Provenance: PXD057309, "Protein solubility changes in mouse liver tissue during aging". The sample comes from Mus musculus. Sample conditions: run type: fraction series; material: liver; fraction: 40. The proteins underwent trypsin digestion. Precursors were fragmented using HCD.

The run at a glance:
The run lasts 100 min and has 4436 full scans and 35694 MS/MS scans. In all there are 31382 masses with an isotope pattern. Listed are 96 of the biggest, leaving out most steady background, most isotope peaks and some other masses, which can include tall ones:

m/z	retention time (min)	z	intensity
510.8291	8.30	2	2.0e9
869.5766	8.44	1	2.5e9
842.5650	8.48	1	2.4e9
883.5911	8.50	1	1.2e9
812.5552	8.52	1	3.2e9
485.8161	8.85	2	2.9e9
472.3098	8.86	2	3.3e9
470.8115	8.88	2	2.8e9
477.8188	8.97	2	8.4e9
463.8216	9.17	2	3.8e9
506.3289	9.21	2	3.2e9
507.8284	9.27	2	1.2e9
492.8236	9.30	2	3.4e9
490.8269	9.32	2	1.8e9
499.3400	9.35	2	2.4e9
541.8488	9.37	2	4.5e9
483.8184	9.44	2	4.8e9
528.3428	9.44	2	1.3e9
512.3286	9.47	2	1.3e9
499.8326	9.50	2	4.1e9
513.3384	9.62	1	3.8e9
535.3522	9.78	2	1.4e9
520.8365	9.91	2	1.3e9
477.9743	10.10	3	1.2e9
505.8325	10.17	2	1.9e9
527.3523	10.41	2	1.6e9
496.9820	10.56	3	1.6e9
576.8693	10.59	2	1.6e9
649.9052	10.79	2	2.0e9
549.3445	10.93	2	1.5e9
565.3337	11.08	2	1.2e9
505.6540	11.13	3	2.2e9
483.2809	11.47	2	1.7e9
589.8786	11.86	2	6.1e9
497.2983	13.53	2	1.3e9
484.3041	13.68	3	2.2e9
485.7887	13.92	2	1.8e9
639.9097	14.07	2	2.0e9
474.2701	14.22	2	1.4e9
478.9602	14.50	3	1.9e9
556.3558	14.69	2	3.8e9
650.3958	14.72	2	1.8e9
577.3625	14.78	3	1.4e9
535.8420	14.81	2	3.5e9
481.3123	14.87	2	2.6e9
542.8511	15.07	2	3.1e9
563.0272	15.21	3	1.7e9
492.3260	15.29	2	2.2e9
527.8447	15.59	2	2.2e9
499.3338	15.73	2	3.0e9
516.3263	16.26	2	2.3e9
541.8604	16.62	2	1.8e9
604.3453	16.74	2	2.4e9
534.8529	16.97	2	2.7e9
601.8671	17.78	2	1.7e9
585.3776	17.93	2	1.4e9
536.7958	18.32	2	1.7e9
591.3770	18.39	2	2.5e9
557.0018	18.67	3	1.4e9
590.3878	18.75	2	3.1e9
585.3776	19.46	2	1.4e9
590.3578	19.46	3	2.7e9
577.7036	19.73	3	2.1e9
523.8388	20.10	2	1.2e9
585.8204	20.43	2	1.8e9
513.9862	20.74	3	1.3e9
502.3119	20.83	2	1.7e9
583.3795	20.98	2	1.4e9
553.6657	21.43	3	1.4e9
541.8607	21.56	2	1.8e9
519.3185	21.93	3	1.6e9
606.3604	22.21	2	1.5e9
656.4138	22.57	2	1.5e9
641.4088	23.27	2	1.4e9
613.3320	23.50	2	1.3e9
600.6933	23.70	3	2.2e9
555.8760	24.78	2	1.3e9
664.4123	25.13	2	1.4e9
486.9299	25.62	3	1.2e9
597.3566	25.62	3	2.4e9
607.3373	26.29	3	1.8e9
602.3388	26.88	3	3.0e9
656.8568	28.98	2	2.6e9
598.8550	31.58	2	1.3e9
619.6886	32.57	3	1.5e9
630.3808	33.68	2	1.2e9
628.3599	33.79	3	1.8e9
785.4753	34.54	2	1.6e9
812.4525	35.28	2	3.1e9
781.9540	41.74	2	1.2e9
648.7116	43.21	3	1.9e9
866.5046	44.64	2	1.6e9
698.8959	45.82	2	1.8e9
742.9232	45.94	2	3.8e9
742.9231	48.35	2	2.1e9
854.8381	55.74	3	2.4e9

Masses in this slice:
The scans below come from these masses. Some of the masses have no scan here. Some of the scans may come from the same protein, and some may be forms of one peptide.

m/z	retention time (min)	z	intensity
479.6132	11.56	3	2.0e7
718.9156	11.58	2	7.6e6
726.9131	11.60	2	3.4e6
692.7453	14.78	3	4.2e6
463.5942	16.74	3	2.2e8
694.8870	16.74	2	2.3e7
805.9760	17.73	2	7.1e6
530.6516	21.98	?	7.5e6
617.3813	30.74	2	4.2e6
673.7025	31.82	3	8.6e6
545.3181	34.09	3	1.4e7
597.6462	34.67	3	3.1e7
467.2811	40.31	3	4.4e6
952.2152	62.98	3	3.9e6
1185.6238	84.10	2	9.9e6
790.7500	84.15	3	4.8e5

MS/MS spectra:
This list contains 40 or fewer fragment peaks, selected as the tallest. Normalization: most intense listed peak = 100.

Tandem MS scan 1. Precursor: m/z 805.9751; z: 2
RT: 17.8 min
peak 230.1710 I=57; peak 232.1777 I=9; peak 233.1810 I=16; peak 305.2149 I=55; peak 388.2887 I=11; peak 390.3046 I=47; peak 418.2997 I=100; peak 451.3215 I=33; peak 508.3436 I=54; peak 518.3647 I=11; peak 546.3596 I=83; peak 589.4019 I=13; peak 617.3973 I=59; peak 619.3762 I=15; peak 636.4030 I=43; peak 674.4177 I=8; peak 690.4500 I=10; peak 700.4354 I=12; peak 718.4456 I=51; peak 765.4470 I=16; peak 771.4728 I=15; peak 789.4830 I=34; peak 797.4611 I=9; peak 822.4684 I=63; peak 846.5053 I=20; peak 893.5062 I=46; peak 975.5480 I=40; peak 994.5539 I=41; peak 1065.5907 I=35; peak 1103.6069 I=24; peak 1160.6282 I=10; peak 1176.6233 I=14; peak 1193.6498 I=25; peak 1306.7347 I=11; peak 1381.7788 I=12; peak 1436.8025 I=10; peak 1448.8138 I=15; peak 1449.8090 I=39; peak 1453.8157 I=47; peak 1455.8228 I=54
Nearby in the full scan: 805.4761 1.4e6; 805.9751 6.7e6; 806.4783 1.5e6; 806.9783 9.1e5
Putative peptide: [+304.2071]-LQATAGEQGK[+304.2071] [high]
Protein: Signal transducer and transcription activator 6 (Stat6, P52633)
Fragment annotation:
* 305.2149 = whole tag
* 390.3046 = a1
* 418.2997 = b1
* 451.3215 = y1
* 508.3436 = y2
* 518.3647 = a2
* 546.3596 = b2
* 589.4019 = a3
* 617.3973 = b3
* 619.3762 = y3-NH3
* 636.4030 = y3
* 690.4500 = a4
* 700.4354 = b4-H2O
* 718.4456 = b4
* 765.4470 = y4
* 771.4728 = b5-H2O
* 789.4830 = b5
* 797.4611 = precursor-NH3++
* 822.4684 = y5
* 846.5053 = b6
* 893.5062 = y6
* 975.5480 = b7
* 994.5539 = y7
* 1065.5907 = y8
* 1103.6069 = b8
* 1160.6282 = b9
* 1176.6233 = y9-NH3
* 1193.6498 = y9

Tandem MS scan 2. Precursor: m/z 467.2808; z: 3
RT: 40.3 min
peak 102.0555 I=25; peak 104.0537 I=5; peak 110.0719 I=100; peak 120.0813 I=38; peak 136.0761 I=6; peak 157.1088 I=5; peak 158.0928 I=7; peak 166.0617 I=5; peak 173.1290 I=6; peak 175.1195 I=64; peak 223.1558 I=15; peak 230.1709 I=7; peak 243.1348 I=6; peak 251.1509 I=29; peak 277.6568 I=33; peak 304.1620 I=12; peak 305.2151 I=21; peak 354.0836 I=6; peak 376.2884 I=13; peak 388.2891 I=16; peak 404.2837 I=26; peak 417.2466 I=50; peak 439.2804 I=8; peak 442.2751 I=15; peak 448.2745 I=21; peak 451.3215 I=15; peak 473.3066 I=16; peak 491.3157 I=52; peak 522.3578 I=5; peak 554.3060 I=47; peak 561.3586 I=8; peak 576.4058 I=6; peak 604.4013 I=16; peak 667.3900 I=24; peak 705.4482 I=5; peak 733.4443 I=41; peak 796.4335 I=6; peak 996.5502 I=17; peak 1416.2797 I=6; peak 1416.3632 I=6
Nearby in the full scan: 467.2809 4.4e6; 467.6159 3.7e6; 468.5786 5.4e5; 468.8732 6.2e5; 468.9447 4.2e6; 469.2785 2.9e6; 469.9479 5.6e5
Putative peptide: [+304.2071]-VSLELHIER [high]
Protein: Nuclear pore complex protein Nup85 (Nup85, Q8R480)
Fragment annotation:
* 102.0555 = E immonium
* 110.0719 = H immonium
* 157.1088 = y1-H2O
* 158.0928 = y1-NH3
* 175.1195 = y1
* 223.1558 = LH-CO internal
* 243.1348 = LE internal
* 251.1509 = LH internal
* 277.6568 = y4++
* 304.1620 = y2
* 305.2151 = whole tag
* 376.2884 = a1
* 404.2837 = b1
* 417.2466 = y3
* 473.3066 = b2-H2O
* 491.3157 = b2
* 554.3060 = y4
* 576.4058 = a3
* 604.4013 = b3
* 667.3900 = y5
* 705.4482 = a4
* 733.4443 = b4
* 796.4335 = y6
* 996.5502 = y8

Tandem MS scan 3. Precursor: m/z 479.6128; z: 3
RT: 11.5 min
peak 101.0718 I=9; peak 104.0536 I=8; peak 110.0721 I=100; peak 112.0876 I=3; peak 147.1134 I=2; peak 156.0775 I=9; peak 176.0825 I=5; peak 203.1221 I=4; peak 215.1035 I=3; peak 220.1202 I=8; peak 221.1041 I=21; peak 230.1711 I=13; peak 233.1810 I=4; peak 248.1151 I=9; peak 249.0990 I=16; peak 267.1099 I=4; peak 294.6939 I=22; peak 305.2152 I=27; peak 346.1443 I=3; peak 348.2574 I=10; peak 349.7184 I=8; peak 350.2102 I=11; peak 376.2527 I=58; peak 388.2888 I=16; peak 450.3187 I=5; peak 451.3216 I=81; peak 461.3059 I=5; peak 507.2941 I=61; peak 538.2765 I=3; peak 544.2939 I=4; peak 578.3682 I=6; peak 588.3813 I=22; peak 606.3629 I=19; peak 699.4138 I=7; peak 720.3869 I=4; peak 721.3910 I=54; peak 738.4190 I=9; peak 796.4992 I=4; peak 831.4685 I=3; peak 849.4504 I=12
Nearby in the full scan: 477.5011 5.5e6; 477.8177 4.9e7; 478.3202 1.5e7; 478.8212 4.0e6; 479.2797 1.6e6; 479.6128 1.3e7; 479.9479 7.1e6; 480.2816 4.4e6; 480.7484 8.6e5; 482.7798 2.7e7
Putative peptide: [+304.2071]-AMVDQHK[+304.2071] [high]
Protein: Glycine dehydrogenase (decarboxylating), mitochondrial (Gldc, Q91W43)
Fragment annotation:
* 101.0718 = Q immonium
* 104.0536 = M immonium
* 110.0721 = H immonium
* 215.1035 = VD internal
* 294.6939 = y2++
* 305.2152 = whole tag
* 346.1443 = MVD internal
* 348.2574 = a1
* 350.2102 = y3-NH3++
* 376.2527 = b1
* 451.3216 = y1
* 507.2941 = b2
* 578.3682 = a3
* 588.3813 = y2
* 606.3629 = b3
* 699.4138 = y3-NH3
* 721.3910 = b4
* 831.4685 = y4
* 849.4504 = b5

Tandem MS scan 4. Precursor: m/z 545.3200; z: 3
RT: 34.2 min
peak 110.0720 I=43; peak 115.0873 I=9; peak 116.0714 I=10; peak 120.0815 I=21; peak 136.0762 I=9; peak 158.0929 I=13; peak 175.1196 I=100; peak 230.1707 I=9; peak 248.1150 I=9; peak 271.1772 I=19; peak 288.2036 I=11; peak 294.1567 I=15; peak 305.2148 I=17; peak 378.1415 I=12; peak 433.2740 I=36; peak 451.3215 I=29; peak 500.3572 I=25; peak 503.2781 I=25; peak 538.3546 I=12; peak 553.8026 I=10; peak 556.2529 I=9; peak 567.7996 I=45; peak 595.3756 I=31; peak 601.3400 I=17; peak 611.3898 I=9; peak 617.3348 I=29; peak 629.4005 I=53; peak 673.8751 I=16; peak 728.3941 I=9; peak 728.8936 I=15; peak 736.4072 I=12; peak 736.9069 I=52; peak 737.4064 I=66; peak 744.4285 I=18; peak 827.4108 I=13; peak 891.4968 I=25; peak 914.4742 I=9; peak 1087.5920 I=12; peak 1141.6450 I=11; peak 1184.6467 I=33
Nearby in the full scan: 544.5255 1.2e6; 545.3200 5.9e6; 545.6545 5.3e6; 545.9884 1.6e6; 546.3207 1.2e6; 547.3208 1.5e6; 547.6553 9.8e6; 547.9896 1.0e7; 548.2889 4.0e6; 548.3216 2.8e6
Putative peptide: [+304.2071]-QPGRFDEVLIR [high]
Protein: Unconventional myosin-Ic (Myo1c, Q9WTI7)
Fragment annotation:
* 120.0815 = F immonium
* 158.0929 = y1-NH3
* 175.1196 = y1
* 271.1772 = y2-NH3
* 288.2036 = y2
* 305.2148 = whole tag
* 433.2740 = b1
* 500.3572 = y4
* 503.2781 = b6++
* 567.7996 = b7++
* 601.3400 = y10++
* 611.3898 = y5-H2O
* 617.3348 = b8++
* 629.4005 = y5
* 673.8751 = b9++
* 744.4285 = y6
* 891.4968 = y7
* 1087.5920 = y9-NH3
* 1184.6467 = y10-NH3

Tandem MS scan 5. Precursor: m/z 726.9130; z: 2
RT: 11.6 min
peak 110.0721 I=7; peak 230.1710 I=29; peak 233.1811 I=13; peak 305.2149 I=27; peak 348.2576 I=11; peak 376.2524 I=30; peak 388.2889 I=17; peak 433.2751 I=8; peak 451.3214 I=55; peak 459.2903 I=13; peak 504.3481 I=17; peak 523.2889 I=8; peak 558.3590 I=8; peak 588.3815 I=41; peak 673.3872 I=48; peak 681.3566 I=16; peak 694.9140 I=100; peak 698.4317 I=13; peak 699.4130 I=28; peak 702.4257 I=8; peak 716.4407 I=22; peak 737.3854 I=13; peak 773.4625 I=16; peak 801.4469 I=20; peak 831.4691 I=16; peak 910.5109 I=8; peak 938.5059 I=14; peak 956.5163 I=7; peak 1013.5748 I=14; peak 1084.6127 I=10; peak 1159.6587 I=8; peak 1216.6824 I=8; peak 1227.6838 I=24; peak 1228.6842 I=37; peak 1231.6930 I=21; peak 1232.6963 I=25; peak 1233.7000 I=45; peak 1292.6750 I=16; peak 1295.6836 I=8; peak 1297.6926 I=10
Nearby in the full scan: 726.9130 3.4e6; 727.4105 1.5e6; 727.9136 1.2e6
Relative to scan 3, the neutral mass is about 15.99 Da heavier. The peaks in common include that scan's b1, y1, y2 and y4. Moved by the same mass: scan 3's b2 to 523.2889, b4 to 737.3854.
Putative peptide: [+304.2071]-AM[+15.9949]VDQHK[+304.2071] [high]
Protein: Glycine dehydrogenase (decarboxylating), mitochondrial (Gldc, Q91W43)
Fragment annotation:
* 110.0721 = H immonium
* 305.2149 = whole tag
* 348.2576 = a1
* 376.2524 = b1
* 451.3214 = y1
* 459.2903 = b2-CH4SO
* 523.2889 = b2
* 558.3590 = b3-CH4SO
* 588.3815 = y2
* 673.3872 = b4-CH4SO
* 694.9140 = precursor-CH4SO++
* 698.4317 = y3-H2O
* 699.4130 = y3-NH3
* 716.4407 = y3
* 737.3854 = b4
* 801.4469 = b5-CH4SO
* 831.4691 = y4
* 938.5059 = b6-CH4SO
* 1013.5748 = y6-CH4SO

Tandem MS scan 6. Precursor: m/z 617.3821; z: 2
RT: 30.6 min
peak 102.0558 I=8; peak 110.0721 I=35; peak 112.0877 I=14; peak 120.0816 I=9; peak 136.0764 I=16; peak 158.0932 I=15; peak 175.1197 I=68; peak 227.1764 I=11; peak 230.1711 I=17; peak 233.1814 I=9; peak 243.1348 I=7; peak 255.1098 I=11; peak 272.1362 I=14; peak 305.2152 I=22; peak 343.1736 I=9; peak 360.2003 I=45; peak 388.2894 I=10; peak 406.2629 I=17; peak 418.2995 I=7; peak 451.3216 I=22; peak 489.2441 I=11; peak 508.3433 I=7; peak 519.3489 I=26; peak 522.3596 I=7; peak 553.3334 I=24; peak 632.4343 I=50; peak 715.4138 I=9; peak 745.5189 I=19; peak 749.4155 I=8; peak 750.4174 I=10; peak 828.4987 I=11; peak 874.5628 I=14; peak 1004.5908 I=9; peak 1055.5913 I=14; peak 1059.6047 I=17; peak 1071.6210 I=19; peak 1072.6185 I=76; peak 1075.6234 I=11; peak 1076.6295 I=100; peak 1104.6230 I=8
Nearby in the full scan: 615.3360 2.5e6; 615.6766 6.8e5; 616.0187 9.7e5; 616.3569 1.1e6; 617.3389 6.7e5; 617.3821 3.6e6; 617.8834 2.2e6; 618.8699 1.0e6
Putative peptide: [+304.2071]-TILIEANR [high]
Protein: Formin-like protein 1 (Fmnl1, Q9JL26)
Fragment annotation:
* 102.0558 = E immonium
* 112.0877 = R-NH3 immonium
* 158.0932 = y1-NH3
* 175.1197 = y1
* 272.1362 = y2-NH3
* 305.2152 = whole tag
* 343.1736 = y3-NH3
* 360.2003 = y3
* 406.2629 = b1
* 489.2441 = y4
* 519.3489 = b2
* 632.4343 = b3
* 715.4138 = y6
* 745.5189 = b4
* 828.4987 = y7
* 874.5628 = b5

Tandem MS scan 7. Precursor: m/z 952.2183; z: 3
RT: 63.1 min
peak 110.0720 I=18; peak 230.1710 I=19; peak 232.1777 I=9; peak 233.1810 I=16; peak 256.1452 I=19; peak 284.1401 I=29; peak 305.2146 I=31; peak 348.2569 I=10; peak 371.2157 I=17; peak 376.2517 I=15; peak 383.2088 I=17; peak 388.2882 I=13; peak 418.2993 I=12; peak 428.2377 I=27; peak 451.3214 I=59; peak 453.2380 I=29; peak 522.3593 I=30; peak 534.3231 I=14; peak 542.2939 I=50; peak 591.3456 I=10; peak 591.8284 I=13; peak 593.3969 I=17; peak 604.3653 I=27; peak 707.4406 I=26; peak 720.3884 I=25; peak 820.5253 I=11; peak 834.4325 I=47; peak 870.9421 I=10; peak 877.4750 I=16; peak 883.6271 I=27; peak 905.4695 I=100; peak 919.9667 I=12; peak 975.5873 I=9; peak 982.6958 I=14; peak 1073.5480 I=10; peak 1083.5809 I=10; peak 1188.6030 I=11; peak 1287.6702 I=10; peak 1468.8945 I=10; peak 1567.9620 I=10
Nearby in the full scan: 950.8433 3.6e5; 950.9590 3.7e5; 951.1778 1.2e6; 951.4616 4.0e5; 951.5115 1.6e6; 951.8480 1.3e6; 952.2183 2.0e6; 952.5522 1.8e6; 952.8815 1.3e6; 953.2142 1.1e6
Putative peptide: [+304.2071]-AGTGENAPWVVEDELVK[+304.2071]K[+304.2071] [high]
Protein: Tyrosine-protein kinase BAZ1B (Baz1b, Q9Z277)
Fragment annotation:
* 256.1452 = PW-CO internal
* 284.1401 = PW internal
* 305.2146 = whole tag
* 348.2569 = a1
* 376.2517 = b1
* 383.2088 = PWV internal
* 451.3214 = y1
* 534.3231 = b3
* 591.3456 = b4
* 720.3884 = b5
* 834.4325 = b6
* 877.4750 = a7
* 883.6271 = y2
* 905.4695 = b7
* 975.5873 = y11++
* 982.6958 = y3
* 1188.6030 = b9
* 1287.6702 = b10
* 1468.8945 = y7
* 1567.9620 = y8

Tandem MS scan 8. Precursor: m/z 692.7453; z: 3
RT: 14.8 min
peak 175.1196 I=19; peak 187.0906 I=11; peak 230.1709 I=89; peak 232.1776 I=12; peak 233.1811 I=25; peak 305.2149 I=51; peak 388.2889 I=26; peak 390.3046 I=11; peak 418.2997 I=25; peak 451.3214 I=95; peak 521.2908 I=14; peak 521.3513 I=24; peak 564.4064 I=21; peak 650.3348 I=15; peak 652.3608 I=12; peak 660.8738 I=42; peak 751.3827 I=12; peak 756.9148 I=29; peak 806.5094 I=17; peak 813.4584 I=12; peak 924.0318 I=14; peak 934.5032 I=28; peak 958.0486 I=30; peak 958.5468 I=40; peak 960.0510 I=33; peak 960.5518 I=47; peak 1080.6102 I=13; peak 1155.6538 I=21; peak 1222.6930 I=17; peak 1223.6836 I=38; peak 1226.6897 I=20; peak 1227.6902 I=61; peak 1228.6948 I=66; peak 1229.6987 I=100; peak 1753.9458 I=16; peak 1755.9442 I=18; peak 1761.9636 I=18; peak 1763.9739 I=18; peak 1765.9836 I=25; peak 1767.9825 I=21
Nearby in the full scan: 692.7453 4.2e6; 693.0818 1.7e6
Putative peptide: [+304.2071]-SEETSK[+304.2071]NQIK[+304.2071] [high]
Protein: Ubiquitin-conjugating enzyme E2 K (Ube2k, P61087)
Fragment annotation:
* 305.2149 = whole tag
* 451.3214 = y1
* 521.2908 = b2
* 564.4064 = y2
* 650.3348 = b3
* 751.3827 = b4
* 756.9148 = b8++
* 806.5094 = y4
* 813.4584 = b9++

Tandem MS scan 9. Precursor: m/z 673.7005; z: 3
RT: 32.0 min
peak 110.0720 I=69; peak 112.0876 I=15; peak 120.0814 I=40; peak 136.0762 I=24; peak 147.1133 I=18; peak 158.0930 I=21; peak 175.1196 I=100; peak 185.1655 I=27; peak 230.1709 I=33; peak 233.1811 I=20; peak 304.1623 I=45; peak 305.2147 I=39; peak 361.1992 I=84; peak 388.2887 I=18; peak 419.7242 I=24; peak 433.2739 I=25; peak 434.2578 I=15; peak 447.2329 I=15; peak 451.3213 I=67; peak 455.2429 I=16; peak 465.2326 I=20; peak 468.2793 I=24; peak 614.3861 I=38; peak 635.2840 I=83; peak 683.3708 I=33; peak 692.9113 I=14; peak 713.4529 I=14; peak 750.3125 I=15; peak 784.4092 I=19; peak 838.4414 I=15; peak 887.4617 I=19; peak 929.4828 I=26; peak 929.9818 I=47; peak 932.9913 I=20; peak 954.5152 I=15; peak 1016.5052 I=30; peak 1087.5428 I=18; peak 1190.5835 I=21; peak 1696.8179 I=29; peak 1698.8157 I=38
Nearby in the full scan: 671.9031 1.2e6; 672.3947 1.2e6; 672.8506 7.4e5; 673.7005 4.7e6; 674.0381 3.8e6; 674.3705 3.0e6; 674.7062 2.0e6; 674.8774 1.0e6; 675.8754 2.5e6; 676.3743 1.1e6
Putative peptide: [+304.2071]-QYAGLK[+304.2071]DMAEER [fairly high]
Protein: Spectrin beta chain, erythrocytic (Sptb, P15508)
Fragment annotation:
* 112.0876 = R-NH3 immonium
* 136.0762 = Y immonium
* 158.0930 = y1-NH3
* 175.1196 = y1
* 304.1623 = y2
* 305.2147 = whole tag
* 433.2739 = b1
* 635.2840 = y5
* 692.9113 = b7++
* 750.3125 = y6

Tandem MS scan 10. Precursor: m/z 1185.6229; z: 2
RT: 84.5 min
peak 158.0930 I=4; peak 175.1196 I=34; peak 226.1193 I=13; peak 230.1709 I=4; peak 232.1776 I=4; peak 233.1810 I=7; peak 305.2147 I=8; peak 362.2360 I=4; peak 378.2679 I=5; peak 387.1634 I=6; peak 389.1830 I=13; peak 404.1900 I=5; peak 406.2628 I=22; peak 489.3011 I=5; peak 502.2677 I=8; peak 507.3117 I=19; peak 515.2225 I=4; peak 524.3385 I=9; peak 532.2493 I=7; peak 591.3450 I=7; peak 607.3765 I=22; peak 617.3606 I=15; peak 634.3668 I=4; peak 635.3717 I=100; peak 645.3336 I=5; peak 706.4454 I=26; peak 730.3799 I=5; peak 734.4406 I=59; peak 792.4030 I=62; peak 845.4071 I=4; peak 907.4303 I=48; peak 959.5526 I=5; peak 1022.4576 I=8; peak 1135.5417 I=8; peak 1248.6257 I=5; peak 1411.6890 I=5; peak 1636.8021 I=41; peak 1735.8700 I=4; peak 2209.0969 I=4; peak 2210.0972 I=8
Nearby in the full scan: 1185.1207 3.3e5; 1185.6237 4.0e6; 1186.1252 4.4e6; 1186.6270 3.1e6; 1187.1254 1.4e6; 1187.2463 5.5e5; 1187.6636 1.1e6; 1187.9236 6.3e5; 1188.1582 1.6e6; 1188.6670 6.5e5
Putative peptide: [+304.2071]-TTQVPQYILDDFIQNDR [high]
Protein: ATP-dependent RNA helicase A (Dhx9, O70133)
Fragment annotation:
* 158.0930 = y1-NH3
* 175.1196 = y1
* 226.1193 = PQ internal
* 305.2147 = whole tag
* 378.2679 = a1
* 387.1634 = y3-NH3
* 389.1830 = PQY internal
* 404.1900 = y3
* 406.2628 = b1
* 489.3011 = b2-H2O
* 502.2677 = PQYI internal
* 507.3117 = b2
* 515.2225 = y4-NH3
* 532.2493 = y4
* 607.3765 = a3
* 617.3606 = b3-H2O
* 635.3717 = b3
* 645.3336 = y5
* 706.4454 = a4
* 730.3799 = PQYILD internal
* 734.4406 = b4
* 792.4030 = y6
* 907.4303 = y7
* 959.5526 = b6
* 1022.4576 = y8
* 1135.5417 = y9
* 1248.6257 = y10
* 1411.6890 = y11
* 1636.8021 = y13
* 1735.8700 = y14

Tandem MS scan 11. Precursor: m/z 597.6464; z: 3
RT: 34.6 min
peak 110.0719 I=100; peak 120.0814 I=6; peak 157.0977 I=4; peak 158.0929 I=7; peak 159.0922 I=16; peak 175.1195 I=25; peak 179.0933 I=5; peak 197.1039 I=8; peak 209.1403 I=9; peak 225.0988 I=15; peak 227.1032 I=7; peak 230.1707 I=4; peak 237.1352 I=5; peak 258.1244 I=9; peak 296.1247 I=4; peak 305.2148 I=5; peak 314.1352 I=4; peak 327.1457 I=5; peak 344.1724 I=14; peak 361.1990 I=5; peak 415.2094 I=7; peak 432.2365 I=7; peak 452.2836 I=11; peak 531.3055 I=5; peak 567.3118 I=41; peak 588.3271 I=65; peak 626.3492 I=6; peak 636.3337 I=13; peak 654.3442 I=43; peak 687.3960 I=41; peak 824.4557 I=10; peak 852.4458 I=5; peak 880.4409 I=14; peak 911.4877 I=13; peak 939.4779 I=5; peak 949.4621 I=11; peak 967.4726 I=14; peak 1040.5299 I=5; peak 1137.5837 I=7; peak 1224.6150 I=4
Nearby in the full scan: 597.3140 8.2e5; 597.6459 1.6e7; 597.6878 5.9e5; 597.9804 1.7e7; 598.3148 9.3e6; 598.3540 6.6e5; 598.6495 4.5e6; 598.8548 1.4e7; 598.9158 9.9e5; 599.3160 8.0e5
Putative peptide: [+304.2071]-FDSPESHVGVAWR [high]
Protein: Cystathionine beta-synthase (Cbs, Q91WT9)
Fragment annotation:
* 110.0719 = H immonium
* 120.0814 = F immonium
* 157.0977 = VG internal
* 158.0929 = y1-NH3
* 159.0922 = W immonium
* 175.1195 = y1
* 197.1039 = SH-CO internal
* 209.1403 = HV-CO internal
* 225.0988 = SH internal
* 227.1032 = PE internal
* 237.1352 = HV internal
* 258.1244 = AW internal
* 296.1247 = SPE-H2O internal
* 305.2148 = whole tag
* 314.1352 = SPE internal
* 344.1724 = y2-NH3
* 361.1990 = y2
* 415.2094 = y3-NH3
* 432.2365 = y3
* 452.2836 = b1
* 531.3055 = y4
* 567.3118 = b2
* 588.3271 = y5
* 626.3492 = a3
* 636.3337 = b3-H2O
* 654.3442 = b3
* 687.3960 = y6
* 824.4557 = y7
* 852.4458 = a5
* 880.4409 = b5
* 911.4877 = y8
* 939.4779 = a6
* 949.4621 = b6-H2O
* 967.4726 = b6
* 1040.5299 = y9
* 1137.5837 = y10
* 1224.6150 = y11

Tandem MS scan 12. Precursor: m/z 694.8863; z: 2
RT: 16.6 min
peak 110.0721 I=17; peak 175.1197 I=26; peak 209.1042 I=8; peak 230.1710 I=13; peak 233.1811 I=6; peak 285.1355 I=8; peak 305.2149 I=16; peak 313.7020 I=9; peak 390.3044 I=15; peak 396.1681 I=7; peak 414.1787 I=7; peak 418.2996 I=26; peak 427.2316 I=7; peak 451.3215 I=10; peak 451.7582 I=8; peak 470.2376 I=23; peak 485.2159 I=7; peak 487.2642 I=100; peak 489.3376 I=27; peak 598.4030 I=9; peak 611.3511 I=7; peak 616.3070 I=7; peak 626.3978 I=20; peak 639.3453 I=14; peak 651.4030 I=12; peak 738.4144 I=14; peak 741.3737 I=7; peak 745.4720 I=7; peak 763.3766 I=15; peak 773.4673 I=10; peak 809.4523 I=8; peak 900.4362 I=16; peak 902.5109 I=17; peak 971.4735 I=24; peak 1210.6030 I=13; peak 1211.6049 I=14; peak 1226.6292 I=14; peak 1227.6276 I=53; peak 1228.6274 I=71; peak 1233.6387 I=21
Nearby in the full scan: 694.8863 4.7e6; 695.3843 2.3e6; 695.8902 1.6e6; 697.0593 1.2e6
Putative peptide: [+304.2071]-LAHFEPSQR [high]
Protein: ATP-dependent RNA helicase A (Dhx9, O70133)
Fragment annotation:
* 110.0721 = H immonium
* 175.1197 = y1
* 209.1042 = AH internal
* 285.1355 = HF internal
* 305.2149 = whole tag
* 390.3044 = a1
* 396.1681 = HFE-H2O internal
* 414.1787 = HFE internal
* 418.2996 = b1
* 451.7582 = b5++
* 470.2376 = y4-NH3
* 485.2159 = AHFE internal
* 487.2642 = y4
* 489.3376 = b2
* 598.4030 = a3
* 616.3070 = y5
* 626.3978 = b3
* 745.4720 = a4
* 763.3766 = y6
* 773.4673 = b4
* 900.4362 = y7
* 902.5109 = b5
* 971.4735 = y8
Probably mixed in: [+304.2071]-GNYVAEK[+304.2071] (2+, m/z 694.91): y1 451.3215, b3 639.3453, y3 651.4030, b4 738.4144, b5 809.4523

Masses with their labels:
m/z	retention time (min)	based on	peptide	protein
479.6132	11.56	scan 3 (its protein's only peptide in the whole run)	[+304.2071]-AMVDQHK[+304.2071]	Gldc (rests on one peptide)
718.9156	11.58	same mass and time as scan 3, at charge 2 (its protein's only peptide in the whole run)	[+304.2071]-AMVDQHK[+304.2071]	Gldc (rests on one peptide)
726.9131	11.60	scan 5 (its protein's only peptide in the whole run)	[+304.2071]-AM[+15.9949]VDQHK[+304.2071]	Gldc (rests on one peptide)
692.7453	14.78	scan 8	[+304.2071]-SEETSK[+304.2071]NQIK[+304.2071]	Ube2k
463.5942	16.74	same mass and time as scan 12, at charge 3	[+304.2071]-LAHFEPSQR	Dhx9
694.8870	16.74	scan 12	[+304.2071]-LAHFEPSQR	Dhx9
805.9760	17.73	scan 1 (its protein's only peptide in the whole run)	[+304.2071]-LQATAGEQGK[+304.2071]	Stat6 (rests on one peptide)
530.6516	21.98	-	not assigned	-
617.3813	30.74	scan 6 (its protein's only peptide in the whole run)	[+304.2071]-TILIEANR	Fmnl1 (rests on one peptide)
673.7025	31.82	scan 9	[+304.2071]-QYAGLK[+304.2071]DMAEER	Sptb
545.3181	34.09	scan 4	[+304.2071]-QPGRFDEVLIR	Myo1c
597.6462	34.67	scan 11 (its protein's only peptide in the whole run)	[+304.2071]-FDSPESHVGVAWR	Cbs (rests on one peptide)
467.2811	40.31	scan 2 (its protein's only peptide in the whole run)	[+304.2071]-VSLELHIER	Nup85 (rests on one peptide)
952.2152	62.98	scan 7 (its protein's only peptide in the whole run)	[+304.2071]-AGTGENAPWVVEDELVK[+304.2071]K[+304.2071]	Baz1b (rests on one peptide)
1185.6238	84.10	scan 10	[+304.2071]-TTQVPQYILDDFIQNDR	Dhx9
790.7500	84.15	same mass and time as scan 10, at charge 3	[+304.2071]-TTQVPQYILDDFIQNDR	Dhx9

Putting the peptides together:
- Scans 10 and 12: 2 peptides of ATP-dependent RNA helicase A (Dhx9, O70133). These scans cover residues 317-325 and 420-436 of its 1380 residues.